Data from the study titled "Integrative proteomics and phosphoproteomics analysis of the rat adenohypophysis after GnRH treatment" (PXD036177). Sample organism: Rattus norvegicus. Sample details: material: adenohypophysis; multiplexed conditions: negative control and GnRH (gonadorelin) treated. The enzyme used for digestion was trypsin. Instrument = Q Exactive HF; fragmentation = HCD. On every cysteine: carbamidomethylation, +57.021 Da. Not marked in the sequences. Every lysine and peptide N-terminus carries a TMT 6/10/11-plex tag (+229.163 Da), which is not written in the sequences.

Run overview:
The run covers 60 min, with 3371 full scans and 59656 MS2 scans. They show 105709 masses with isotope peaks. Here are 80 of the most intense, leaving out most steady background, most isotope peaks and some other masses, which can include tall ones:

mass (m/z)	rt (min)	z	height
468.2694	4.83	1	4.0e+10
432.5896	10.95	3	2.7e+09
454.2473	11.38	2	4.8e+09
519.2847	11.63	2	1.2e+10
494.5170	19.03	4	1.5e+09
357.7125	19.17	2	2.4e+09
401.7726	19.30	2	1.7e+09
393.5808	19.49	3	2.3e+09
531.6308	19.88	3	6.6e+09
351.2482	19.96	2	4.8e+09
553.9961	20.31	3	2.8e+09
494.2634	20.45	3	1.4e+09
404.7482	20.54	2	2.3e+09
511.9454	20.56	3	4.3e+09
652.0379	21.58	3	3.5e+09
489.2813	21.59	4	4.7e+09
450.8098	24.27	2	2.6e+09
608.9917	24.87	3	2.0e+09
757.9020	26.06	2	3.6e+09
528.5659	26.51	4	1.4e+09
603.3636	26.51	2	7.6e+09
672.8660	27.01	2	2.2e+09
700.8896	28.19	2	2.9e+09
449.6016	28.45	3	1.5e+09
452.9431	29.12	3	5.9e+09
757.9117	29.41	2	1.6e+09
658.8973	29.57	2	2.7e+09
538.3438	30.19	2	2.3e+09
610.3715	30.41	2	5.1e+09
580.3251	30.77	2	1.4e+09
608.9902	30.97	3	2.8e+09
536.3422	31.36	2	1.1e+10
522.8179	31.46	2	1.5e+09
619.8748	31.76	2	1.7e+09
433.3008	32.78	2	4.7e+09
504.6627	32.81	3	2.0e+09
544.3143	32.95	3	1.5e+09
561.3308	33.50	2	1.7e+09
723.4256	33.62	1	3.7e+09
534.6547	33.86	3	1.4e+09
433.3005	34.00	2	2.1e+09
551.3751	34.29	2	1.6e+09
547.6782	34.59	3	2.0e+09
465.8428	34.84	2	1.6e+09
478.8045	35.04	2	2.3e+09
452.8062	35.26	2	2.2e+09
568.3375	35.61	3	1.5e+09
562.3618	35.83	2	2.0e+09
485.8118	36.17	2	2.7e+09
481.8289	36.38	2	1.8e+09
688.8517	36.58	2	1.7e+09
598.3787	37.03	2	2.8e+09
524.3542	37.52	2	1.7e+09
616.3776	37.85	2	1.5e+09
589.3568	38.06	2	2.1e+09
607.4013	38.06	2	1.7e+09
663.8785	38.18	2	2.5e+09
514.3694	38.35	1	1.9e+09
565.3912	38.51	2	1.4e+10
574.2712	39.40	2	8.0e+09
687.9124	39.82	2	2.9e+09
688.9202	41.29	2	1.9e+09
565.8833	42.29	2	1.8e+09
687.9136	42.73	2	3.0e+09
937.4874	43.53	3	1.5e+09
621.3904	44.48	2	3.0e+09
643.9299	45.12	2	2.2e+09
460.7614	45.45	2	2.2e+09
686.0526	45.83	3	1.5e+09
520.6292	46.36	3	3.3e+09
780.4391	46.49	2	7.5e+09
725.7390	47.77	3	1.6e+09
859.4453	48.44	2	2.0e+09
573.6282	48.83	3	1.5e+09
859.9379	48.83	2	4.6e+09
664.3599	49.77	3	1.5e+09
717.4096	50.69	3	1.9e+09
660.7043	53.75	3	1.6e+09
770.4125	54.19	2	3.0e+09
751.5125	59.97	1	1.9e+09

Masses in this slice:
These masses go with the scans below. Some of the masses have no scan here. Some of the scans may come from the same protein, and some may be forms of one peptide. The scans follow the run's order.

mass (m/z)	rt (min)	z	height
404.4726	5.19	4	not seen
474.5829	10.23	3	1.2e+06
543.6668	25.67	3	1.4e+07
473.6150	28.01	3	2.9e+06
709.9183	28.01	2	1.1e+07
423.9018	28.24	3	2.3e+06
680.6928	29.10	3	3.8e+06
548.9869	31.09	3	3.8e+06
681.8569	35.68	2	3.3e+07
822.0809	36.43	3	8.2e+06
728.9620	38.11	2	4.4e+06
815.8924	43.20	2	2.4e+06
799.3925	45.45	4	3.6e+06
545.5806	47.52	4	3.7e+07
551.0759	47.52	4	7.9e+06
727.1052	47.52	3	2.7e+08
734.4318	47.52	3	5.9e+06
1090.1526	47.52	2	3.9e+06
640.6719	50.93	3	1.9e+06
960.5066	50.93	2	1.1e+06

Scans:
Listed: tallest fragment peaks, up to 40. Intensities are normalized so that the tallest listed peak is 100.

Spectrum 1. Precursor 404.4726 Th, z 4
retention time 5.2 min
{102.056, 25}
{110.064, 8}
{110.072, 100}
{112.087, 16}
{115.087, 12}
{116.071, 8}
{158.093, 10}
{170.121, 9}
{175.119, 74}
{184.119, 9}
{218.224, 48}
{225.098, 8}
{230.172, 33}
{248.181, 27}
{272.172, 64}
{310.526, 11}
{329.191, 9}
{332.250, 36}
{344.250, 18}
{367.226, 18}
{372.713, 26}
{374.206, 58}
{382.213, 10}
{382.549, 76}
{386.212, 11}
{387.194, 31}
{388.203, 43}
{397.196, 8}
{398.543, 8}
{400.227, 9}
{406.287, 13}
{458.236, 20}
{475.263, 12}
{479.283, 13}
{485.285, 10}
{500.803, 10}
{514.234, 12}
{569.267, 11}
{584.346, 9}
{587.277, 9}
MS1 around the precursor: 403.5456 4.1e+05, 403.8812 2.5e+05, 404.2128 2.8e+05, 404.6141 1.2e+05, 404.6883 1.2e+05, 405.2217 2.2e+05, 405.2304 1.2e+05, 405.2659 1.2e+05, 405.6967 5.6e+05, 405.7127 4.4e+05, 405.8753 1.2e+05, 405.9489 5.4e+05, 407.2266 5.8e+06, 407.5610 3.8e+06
Ions assigned: 110.07 -> imm. H | 175.12 -> y1 | 272.17 -> y2 | 230.17 -> cleaved tag | 372.71 -> b4-NH3^2 | 102.06 -> imm. E | 458.24 -> y4 | 367.23 -> b1 | 112.09 -> imm. R-NH3 | 479.28 -> b6^2 | 569.27 -> y5-H2O | 158.09 -> y1-NH3 | 587.28 -> y5 | 184.12 -> b1^2
First choice: HTHRPVAEGEPR 99%
Protein: Voltage-dependent P/Q-type calcium channel subunit alpha-1A (Cacna1a, P54282)

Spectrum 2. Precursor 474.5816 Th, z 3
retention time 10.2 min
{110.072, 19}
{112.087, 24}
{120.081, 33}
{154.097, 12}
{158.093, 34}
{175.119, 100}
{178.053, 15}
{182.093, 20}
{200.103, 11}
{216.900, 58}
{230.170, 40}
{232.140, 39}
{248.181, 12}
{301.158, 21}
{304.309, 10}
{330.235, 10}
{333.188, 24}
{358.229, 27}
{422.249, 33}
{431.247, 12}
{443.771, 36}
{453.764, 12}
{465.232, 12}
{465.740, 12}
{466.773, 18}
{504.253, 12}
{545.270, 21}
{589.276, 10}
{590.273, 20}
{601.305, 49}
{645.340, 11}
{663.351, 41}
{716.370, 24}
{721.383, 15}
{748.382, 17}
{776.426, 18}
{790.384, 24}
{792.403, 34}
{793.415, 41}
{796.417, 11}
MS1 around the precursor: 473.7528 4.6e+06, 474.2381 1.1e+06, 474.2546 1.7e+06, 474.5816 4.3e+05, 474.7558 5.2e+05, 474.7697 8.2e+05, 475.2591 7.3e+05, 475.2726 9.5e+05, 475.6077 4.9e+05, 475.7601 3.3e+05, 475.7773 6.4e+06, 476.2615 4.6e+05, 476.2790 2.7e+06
Ions assigned: 175.12 -> y1 | 230.17 -> cleaved tag | 232.14 -> y2 | 158.09 -> y1-NH3 | 112.09 -> imm. R-NH3 | 333.19 -> y3 | 545.27 -> y5 | 721.38 -> b4
First choice: YAQERPDTGR 95%
Protein: Voltage-dependent P/Q-type calcium channel subunit alpha-1A (Cacna1a, P54282)

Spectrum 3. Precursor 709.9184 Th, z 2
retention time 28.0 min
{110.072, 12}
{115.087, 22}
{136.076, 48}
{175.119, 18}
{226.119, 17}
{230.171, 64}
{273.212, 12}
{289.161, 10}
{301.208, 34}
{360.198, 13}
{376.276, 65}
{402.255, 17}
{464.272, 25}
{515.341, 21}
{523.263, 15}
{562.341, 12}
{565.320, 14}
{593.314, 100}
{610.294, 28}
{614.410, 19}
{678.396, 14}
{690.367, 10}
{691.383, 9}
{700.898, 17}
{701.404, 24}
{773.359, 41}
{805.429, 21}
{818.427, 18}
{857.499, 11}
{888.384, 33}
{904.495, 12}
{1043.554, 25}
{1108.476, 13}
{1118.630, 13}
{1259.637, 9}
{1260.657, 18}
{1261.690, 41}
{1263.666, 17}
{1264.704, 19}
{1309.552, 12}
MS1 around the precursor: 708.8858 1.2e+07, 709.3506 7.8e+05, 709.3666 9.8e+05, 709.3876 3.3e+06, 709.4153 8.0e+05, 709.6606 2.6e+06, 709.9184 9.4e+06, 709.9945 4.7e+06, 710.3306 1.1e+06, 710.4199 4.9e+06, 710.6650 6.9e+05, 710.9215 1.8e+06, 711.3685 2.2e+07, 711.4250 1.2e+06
Ions assigned: 376.28 -> y1 | 230.17 -> cleaved tag | 301.21 -> b1 | 1043.55 -> b8 | 701.40 -> prec-NH3^2 | 515.34 -> b3 | 805.43 -> y5 | 614.41 -> b4 | 402.26 -> b2 | 1118.63 -> y8 | 562.34 -> y3 | 273.21 -> a1 | 904.50 -> y6 | 857.50 -> b6 | 691.38 -> y4
First choice: ATLVNEADK 99%
Protein: Aminopeptidase N (Anpep, P15684)

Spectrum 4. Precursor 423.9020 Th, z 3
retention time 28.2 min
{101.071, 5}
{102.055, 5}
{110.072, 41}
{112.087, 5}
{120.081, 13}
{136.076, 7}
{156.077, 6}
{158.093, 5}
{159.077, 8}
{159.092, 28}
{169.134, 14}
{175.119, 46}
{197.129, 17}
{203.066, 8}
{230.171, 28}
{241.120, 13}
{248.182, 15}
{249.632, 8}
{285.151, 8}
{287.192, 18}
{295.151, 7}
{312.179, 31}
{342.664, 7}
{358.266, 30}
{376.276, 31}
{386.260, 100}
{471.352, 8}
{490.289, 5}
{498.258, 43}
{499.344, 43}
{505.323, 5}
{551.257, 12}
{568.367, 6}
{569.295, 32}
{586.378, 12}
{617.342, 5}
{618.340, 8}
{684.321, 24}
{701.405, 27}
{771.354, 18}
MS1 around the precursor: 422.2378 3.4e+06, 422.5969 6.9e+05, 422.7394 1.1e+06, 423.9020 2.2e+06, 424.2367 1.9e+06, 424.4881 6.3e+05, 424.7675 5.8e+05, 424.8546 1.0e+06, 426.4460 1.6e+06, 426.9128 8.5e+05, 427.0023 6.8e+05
Ions assigned: 386.26 -> b2 | 175.12 -> y1 | 498.26 -> y3 | 499.34 -> b3 | 110.07 -> imm. H | 569.30 -> y4 | 312.18 -> y2 | 358.27 -> a2 | 159.09 -> imm. W | 230.17 -> cleaved tag | 701.41 -> b5 | 684.32 -> y5 | 771.35 -> y6 | 287.19 -> b1 | 241.12 -> y3-NH3^2 | 586.38 -> b4 | 203.07 -> int SN[Deamidated] | 285.15 -> y4^2 | 471.35 -> a3 | 249.63 -> y3^2 | 342.66 -> y5^2 | 295.15 -> y2-NH3 | 568.37 -> b4-H2O | 158.09 -> y1-NH3 | 112.09 -> imm. R-NH3
First choice: GVLSN[Deamidated]AWHR 99%
Protein: Sulfite oxidase, mitochondrial (Suox, Q07116)

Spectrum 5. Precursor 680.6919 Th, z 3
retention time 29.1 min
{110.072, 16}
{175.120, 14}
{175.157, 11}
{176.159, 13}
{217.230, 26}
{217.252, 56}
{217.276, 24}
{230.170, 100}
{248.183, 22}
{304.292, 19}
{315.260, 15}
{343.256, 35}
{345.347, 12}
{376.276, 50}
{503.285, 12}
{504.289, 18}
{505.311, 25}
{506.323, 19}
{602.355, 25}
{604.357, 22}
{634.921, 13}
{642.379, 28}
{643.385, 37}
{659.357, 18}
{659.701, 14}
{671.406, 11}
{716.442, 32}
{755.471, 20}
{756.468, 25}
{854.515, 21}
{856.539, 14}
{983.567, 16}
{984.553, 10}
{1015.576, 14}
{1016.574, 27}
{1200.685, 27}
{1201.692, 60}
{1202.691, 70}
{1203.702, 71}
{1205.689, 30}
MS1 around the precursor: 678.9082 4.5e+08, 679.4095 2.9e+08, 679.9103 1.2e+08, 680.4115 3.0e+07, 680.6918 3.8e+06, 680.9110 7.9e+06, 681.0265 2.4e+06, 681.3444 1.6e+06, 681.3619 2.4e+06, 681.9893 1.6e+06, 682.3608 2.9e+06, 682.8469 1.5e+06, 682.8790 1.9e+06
Ions assigned: none
First choice: unassigned

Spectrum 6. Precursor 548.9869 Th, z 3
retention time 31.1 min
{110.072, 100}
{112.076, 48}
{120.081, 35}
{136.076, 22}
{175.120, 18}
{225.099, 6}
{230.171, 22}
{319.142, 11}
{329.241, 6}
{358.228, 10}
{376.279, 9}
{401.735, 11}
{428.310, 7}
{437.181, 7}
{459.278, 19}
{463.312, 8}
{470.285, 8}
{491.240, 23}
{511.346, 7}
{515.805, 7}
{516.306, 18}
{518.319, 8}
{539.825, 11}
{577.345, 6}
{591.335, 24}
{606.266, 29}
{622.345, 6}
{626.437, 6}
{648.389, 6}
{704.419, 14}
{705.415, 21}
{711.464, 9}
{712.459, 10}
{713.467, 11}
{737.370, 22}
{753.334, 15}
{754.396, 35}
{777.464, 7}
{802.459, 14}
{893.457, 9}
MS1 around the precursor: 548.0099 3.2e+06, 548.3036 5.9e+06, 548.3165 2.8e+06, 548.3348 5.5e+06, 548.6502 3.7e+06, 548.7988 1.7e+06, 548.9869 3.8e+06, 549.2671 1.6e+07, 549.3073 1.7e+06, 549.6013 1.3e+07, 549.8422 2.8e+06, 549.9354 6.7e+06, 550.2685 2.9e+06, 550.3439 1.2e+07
Ions assigned: 110.07 -> imm. H | 120.08 -> imm. F | 591.34 -> b3 | 230.17 -> cleaved tag | 705.42 -> y5 | 704.42 -> b4 | 802.46 -> y6 | 401.74 -> y6^2 | 376.28 -> y1 | 463.31 -> y2 | 648.39 -> y4
First choice: FVDLHPGGQSK isolated at M+2 99%
Protein: Sulfite oxidase, mitochondrial (Suox, Q07116)

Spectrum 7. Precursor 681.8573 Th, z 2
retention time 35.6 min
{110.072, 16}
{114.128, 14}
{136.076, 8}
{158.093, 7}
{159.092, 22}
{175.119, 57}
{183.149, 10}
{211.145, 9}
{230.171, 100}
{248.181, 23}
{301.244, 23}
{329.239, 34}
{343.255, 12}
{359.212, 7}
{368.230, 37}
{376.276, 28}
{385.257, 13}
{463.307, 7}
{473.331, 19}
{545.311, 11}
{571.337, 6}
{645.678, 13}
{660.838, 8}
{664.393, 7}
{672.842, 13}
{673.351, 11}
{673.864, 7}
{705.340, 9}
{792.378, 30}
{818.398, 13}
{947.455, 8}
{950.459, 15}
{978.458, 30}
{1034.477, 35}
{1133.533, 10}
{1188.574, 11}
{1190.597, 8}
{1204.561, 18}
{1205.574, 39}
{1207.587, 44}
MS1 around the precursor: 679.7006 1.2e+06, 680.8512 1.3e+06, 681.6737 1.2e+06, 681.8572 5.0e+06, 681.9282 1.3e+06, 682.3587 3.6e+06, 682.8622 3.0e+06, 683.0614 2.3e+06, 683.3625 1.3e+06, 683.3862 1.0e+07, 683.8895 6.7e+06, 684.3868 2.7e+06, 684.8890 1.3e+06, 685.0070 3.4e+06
Ions assigned: 230.17 -> cleaved tag | 175.12 -> y1 | 368.23 -> y3-NH3 | 1034.48 -> y8 | 329.24 -> b1 | 792.38 -> b5 | 978.46 -> b6 | 301.24 -> a1 | 159.09 -> imm. W | 950.46 -> a6 | 818.40 -> y6 | 385.26 -> y3 | 545.31 -> b3 | 673.35 -> prec-NH3^2 | 183.15 -> int PI-CO | 705.34 -> b4 | 211.15 -> int PI | 158.09 -> y1-NH3 | 571.34 -> y4
First choice: VSECSWPIR 99%
Protein: Auxilin (Dnajc6, A0A8I6AMT9)

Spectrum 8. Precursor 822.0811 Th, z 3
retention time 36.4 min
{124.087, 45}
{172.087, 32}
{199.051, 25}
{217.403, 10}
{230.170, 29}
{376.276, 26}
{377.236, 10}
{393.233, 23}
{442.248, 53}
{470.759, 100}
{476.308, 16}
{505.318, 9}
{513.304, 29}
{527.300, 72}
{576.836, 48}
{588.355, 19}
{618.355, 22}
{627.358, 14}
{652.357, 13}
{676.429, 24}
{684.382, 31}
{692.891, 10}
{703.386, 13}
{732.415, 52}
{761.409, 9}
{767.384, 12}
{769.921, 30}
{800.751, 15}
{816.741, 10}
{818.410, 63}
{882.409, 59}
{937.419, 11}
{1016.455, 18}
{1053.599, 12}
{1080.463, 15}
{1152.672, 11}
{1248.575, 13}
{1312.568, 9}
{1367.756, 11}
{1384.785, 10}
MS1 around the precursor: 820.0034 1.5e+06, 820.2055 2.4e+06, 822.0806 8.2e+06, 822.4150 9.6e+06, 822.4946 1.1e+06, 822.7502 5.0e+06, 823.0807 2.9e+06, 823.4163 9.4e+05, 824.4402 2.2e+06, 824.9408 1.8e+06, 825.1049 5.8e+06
Ions assigned: none
First choice: no reliable match

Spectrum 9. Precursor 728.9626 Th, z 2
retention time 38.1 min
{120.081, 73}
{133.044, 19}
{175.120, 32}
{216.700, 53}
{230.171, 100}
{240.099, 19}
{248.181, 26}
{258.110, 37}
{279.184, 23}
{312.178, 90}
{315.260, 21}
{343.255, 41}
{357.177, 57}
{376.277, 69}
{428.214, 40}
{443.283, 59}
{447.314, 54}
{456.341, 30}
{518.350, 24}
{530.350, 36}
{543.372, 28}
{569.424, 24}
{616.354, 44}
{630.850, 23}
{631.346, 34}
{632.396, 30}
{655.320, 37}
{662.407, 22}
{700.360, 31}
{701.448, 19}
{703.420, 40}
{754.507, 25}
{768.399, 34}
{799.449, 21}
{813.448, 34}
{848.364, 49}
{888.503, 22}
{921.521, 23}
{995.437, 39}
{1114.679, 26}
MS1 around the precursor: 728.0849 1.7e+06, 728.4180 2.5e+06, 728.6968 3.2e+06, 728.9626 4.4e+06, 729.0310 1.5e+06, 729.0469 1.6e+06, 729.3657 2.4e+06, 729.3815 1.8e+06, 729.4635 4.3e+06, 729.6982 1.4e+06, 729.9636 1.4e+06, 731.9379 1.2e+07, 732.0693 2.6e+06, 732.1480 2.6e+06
Ions assigned: 230.17 -> cleaved tag | 376.28 -> y1 | 343.26 -> b1 | 703.42 -> y4 | 456.34 -> b2 | 1114.68 -> y8 | 754.51 -> b5 | 569.42 -> b3 | 888.50 -> y6 | 315.26 -> a1 | 799.45 -> y5-H2O
First choice: IIIANPETK 99%
Protein: Disco-interacting protein 2 homolog C (Dip2c, D3ZZB0)

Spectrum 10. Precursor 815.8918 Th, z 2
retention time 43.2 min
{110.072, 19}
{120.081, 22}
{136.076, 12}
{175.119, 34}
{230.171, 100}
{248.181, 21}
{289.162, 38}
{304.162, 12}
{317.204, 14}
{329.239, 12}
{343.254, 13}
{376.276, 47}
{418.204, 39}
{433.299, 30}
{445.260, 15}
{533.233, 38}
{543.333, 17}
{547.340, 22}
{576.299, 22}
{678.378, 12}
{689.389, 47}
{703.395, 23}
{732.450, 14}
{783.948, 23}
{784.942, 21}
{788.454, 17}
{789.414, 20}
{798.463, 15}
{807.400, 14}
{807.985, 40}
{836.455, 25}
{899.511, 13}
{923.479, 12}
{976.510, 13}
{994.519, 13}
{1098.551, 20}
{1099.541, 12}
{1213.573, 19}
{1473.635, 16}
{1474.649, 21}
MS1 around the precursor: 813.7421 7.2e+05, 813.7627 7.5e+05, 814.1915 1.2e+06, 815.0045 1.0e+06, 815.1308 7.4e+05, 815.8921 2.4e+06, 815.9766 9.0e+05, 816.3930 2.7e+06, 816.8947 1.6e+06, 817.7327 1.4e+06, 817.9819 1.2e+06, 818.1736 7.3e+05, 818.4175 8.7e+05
Ions assigned: 230.17 -> cleaved tag | 689.39 -> b4 | 418.20 -> y3 | 289.16 -> y2 | 533.23 -> y4 | 175.12 -> y1 | 836.46 -> b5 | 120.08 -> imm. F | 576.30 -> b3 | 1098.55 -> b7 | 1213.57 -> b8 | 445.26 -> b2 | 317.20 -> b1
First choice: SQMIFFDDENR 99%
Protein: Magnesium-dependent phosphatase 1 (Mdp1, D4A4U3)

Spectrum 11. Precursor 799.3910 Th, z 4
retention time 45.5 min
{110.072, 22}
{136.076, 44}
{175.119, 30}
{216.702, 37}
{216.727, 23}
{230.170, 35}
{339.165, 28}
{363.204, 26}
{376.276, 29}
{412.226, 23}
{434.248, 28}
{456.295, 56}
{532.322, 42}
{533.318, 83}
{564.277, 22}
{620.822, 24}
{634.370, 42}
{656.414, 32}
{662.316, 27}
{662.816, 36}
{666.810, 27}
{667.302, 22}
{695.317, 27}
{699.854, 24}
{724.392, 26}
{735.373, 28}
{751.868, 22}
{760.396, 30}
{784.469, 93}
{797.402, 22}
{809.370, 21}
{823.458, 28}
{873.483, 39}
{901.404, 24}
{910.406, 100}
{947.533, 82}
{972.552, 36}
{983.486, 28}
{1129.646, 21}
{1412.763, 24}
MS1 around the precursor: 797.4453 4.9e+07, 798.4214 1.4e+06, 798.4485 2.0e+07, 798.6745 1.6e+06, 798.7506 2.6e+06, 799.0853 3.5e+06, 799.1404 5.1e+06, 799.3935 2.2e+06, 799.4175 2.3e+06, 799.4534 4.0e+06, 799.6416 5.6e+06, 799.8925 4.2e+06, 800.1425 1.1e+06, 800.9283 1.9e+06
Ions assigned: 910.41 -> b14^2 | 784.47 -> y8 | 947.53 -> y9 | 456.30 -> y4 | 136.08 -> imm. Y | 230.17 -> cleaved tag | 656.41 -> y6 | 175.12 -> y1 | 695.32 -> b10^2 | 666.81 -> b9^2 | 901.40 -> b14-H2O^2 | 751.87 -> b11^2 | 110.07 -> imm. H | 797.40 -> b5 | 809.37 -> b12^2
First choice: ETEAHVCFEGLDSDPTGTAYGASIPLAR isolated at M+1 90%
Protein: Sulfite oxidase, mitochondrial (Suox, Q07116)

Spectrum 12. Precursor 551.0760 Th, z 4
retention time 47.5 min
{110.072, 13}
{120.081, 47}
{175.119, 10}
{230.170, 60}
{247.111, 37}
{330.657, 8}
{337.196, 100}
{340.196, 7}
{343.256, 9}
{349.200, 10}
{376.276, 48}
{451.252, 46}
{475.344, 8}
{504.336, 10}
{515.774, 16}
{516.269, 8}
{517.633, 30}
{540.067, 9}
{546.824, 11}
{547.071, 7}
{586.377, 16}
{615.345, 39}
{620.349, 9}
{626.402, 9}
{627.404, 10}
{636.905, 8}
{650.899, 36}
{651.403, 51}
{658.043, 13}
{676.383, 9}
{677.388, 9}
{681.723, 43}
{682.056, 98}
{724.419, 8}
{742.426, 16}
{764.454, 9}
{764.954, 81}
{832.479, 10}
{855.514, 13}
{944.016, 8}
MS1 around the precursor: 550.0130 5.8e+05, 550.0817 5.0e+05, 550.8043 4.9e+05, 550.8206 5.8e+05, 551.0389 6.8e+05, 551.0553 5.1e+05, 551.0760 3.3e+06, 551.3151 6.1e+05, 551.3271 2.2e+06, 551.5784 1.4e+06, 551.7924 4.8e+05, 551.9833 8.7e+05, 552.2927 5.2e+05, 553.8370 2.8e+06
Ions assigned: 230.17 -> cleaved tag | 651.40 -> y3 | 376.28 -> y1 | 120.08 -> imm. F | 451.25 -> y5^2 | 650.90 -> b7^2 | 586.38 -> b6^2 | 515.77 -> y6^2 | 546.82 -> prec-NH3^4 | 504.34 -> y2 | 620.35 -> y11^3 | 343.26 -> b1 | 547.07 -> prec-NH3^4 isotope
First choice: LQTLKEELDFQK with a sodium ion in place of a proton (+21.982 Da) (unlocalised) 90%
Protein: Prelamin-A/C (Lmna, P48679)

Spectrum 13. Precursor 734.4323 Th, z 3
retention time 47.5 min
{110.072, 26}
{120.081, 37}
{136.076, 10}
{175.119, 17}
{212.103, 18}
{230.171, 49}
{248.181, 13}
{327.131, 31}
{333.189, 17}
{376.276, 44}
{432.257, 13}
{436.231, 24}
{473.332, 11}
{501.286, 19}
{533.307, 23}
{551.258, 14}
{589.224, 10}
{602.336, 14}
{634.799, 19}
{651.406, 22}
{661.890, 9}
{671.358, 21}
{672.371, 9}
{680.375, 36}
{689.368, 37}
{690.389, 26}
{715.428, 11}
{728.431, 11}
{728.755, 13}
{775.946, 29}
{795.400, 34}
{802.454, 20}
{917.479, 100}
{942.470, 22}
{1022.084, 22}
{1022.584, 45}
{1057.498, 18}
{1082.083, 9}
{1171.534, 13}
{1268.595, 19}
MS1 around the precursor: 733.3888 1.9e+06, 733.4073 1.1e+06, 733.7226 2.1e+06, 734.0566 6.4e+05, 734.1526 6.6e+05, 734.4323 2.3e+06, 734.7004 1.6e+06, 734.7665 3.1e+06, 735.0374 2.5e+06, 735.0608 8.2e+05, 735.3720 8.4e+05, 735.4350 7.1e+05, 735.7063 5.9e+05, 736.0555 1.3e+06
Ions assigned: 230.17 -> cleaved tag | 376.28 -> y1 | 120.08 -> imm. F | 775.95 -> b9^2 | 651.41 -> y3 | 728.76 -> prec-NH3^3 | 728.43 -> prec-H2O^3 | 661.89 -> b7^2
First choice: LQTLKEELDFQK with a sodium ion in place of a proton (+21.982 Da) (unlocalised) 25% / another sequence or form 75%
Protein: Prelamin-A/C (Lmna, P48679), if the peptide is right

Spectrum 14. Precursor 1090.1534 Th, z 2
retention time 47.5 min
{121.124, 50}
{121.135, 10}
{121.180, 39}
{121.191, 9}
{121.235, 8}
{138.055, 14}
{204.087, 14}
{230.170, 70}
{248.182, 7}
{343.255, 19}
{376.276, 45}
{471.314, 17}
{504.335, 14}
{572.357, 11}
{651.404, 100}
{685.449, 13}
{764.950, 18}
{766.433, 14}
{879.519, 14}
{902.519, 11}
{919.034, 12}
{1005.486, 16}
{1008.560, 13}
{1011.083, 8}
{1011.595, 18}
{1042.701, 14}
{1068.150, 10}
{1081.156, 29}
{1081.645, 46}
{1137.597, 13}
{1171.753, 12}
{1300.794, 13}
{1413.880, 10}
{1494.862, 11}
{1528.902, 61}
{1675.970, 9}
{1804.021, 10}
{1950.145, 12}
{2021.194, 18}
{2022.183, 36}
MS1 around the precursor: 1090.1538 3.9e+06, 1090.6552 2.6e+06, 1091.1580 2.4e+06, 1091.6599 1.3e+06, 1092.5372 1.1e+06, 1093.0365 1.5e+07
Against scan 12, this peptide measures about 21.98 Da lighter. The peaks in common include that scan's b1, y1, y2 and y3.
Ions assigned: 651.40 -> y3 | 230.17 -> cleaved tag | 1528.90 -> b9 | 1081.65 -> prec-NH3^2 | 376.28 -> y1 | 1081.16 -> prec-H2O^2 | 343.26 -> b1 | 764.95 -> b9^2 | 471.31 -> b2 | 504.34 -> y2 | 766.43 -> y4 | 879.52 -> y5 | 1042.70 -> b5 | 1008.56 -> y6 | 1137.60 -> y7 | 685.45 -> b4 | 1300.79 -> b7 | 919.03 -> y11^2 | 1171.75 -> b6 | 1494.86 -> y8 | 572.36 -> b3 | 902.52 -> b11^2 | 1413.88 -> b8 | 1804.02 -> b11 | 1675.97 -> b10
First choice: LQTLKEELDFQK 99%
Protein: Prelamin-A/C (Lmna, P48679)

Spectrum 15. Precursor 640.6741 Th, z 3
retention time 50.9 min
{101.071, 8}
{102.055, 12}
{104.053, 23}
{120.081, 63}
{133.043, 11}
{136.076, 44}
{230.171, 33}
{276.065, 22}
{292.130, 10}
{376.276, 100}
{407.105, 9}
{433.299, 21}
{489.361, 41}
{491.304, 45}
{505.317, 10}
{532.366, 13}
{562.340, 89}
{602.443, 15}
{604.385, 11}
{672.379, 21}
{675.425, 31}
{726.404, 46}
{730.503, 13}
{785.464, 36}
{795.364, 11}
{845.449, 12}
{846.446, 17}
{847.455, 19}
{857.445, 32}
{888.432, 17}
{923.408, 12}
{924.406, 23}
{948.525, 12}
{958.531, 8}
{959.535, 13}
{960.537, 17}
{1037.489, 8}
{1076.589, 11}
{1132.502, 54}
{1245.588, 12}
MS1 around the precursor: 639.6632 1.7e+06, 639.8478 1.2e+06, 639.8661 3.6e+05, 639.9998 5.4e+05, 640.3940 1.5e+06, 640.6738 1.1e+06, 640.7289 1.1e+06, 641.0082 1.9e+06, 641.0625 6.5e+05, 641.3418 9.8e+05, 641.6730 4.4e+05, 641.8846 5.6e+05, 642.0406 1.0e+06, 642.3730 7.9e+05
Ions assigned: 376.28 -> y1 | 562.34 -> y3 | 1132.50 -> b7 | 726.40 -> b4 | 491.30 -> y2 | 136.08 -> imm. Y | 230.17 -> cleaved tag | 857.45 -> b5 | 675.43 -> y4 | 104.05 -> imm. M | 276.07 -> int CD | 1245.59 -> b8 | 133.04 -> imm. C(cam) | 407.11 -> int MCD
First choice: YLGYMCDLLADK 99%
Protein: Auxilin (Dnajc6, A0A8I6AMT9)

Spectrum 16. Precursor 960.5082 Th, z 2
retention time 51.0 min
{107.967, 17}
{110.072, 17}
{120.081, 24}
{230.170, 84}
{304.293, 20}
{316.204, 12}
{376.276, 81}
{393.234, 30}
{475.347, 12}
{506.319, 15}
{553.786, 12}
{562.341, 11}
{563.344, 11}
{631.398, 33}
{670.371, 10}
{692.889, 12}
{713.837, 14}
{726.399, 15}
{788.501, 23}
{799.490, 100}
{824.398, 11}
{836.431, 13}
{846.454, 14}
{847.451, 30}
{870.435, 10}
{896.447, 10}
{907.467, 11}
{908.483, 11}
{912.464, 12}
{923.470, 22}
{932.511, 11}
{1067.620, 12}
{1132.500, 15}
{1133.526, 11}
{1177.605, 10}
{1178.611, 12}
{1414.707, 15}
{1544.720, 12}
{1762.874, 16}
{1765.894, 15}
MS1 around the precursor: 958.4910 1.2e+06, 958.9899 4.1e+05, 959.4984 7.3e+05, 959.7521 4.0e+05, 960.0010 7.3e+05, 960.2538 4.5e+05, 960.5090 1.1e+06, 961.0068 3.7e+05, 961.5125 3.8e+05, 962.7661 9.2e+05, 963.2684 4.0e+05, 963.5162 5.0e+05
Same neutral mass as scan 15, at another charge and at about the same time. Recurring here: scan 15's b4, b7, y1 and y3.
Ions assigned: 230.17 -> cleaved tag | 376.28 -> y1 | 393.23 -> b1 | 788.50 -> y5 | 506.32 -> b2 | 1414.71 -> y10 | 726.40 -> b4 | 1132.50 -> b7 | 1544.72 -> b11 | 563.34 -> b3 | 562.34 -> y3
First choice: YLGYMCDLLADK 99%
Protein: Auxilin (Dnajc6, A0A8I6AMT9)

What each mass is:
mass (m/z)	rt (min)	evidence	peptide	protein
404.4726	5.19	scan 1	HTHRPVAEGEPR	Cacna1a
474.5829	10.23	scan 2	YAQERPDTGR	Cacna1a
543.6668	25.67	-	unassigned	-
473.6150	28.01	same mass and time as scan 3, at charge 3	ATLVNEADK	Anpep
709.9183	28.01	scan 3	ATLVNEADK	Anpep
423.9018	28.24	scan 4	GVLSN[Deamidated]AWHR	Suox
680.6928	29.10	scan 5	unassigned	-
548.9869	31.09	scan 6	FVDLHPGGQSK isolated at M+2	Suox
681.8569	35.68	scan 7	VSECSWPIR	Dnajc6
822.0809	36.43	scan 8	unassigned	-
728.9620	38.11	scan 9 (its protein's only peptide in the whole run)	IIIANPETK	Dip2c (rests on one peptide)
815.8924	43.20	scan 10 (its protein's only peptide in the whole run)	SQMIFFDDENR	Mdp1 (rests on one peptide)
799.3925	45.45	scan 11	ETEAHVCFEGLDSDPTGTAYGASIPLAR isolated at M+1	Suox
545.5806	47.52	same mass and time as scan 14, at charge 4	LQTLKEELDFQK	Lmna
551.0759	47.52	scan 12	LQTLKEELDFQK and a sodium ion in place of a proton (+21.982 Da), position not fixed by the fragments	Lmna
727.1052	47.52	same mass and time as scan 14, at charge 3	LQTLKEELDFQK	Lmna
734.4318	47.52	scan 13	LQTLKEELDFQK, carrying a sodium ion in place of a proton (+21.982 Da) at an undetermined site (only a guess)	Lmna, if the peptide is right
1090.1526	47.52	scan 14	LQTLKEELDFQK	Lmna
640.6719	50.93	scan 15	YLGYMCDLLADK	Dnajc6
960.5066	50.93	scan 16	YLGYMCDLLADK	Dnajc6

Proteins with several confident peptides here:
- Scans 1 and 2: 2 peptides of Voltage-dependent P/Q-type calcium channel subunit alpha-1A (Cacna1a, P54282). These scans cover residues 914-925 and 2180-2189 of its 2212 residues.
- Scans 4, 6 and 11: 3 peptides of Sulfite oxidase, mitochondrial (Suox, Q07116). These scans cover residues 115-125, 312-339 and 531-539 of its 546 residues.
- Scans 7, 15 and 16: 2 peptides of Auxilin (Dnajc6, A0A8I6AMT9). These scans cover residues 180-188 and 266-277 of its 968 residues.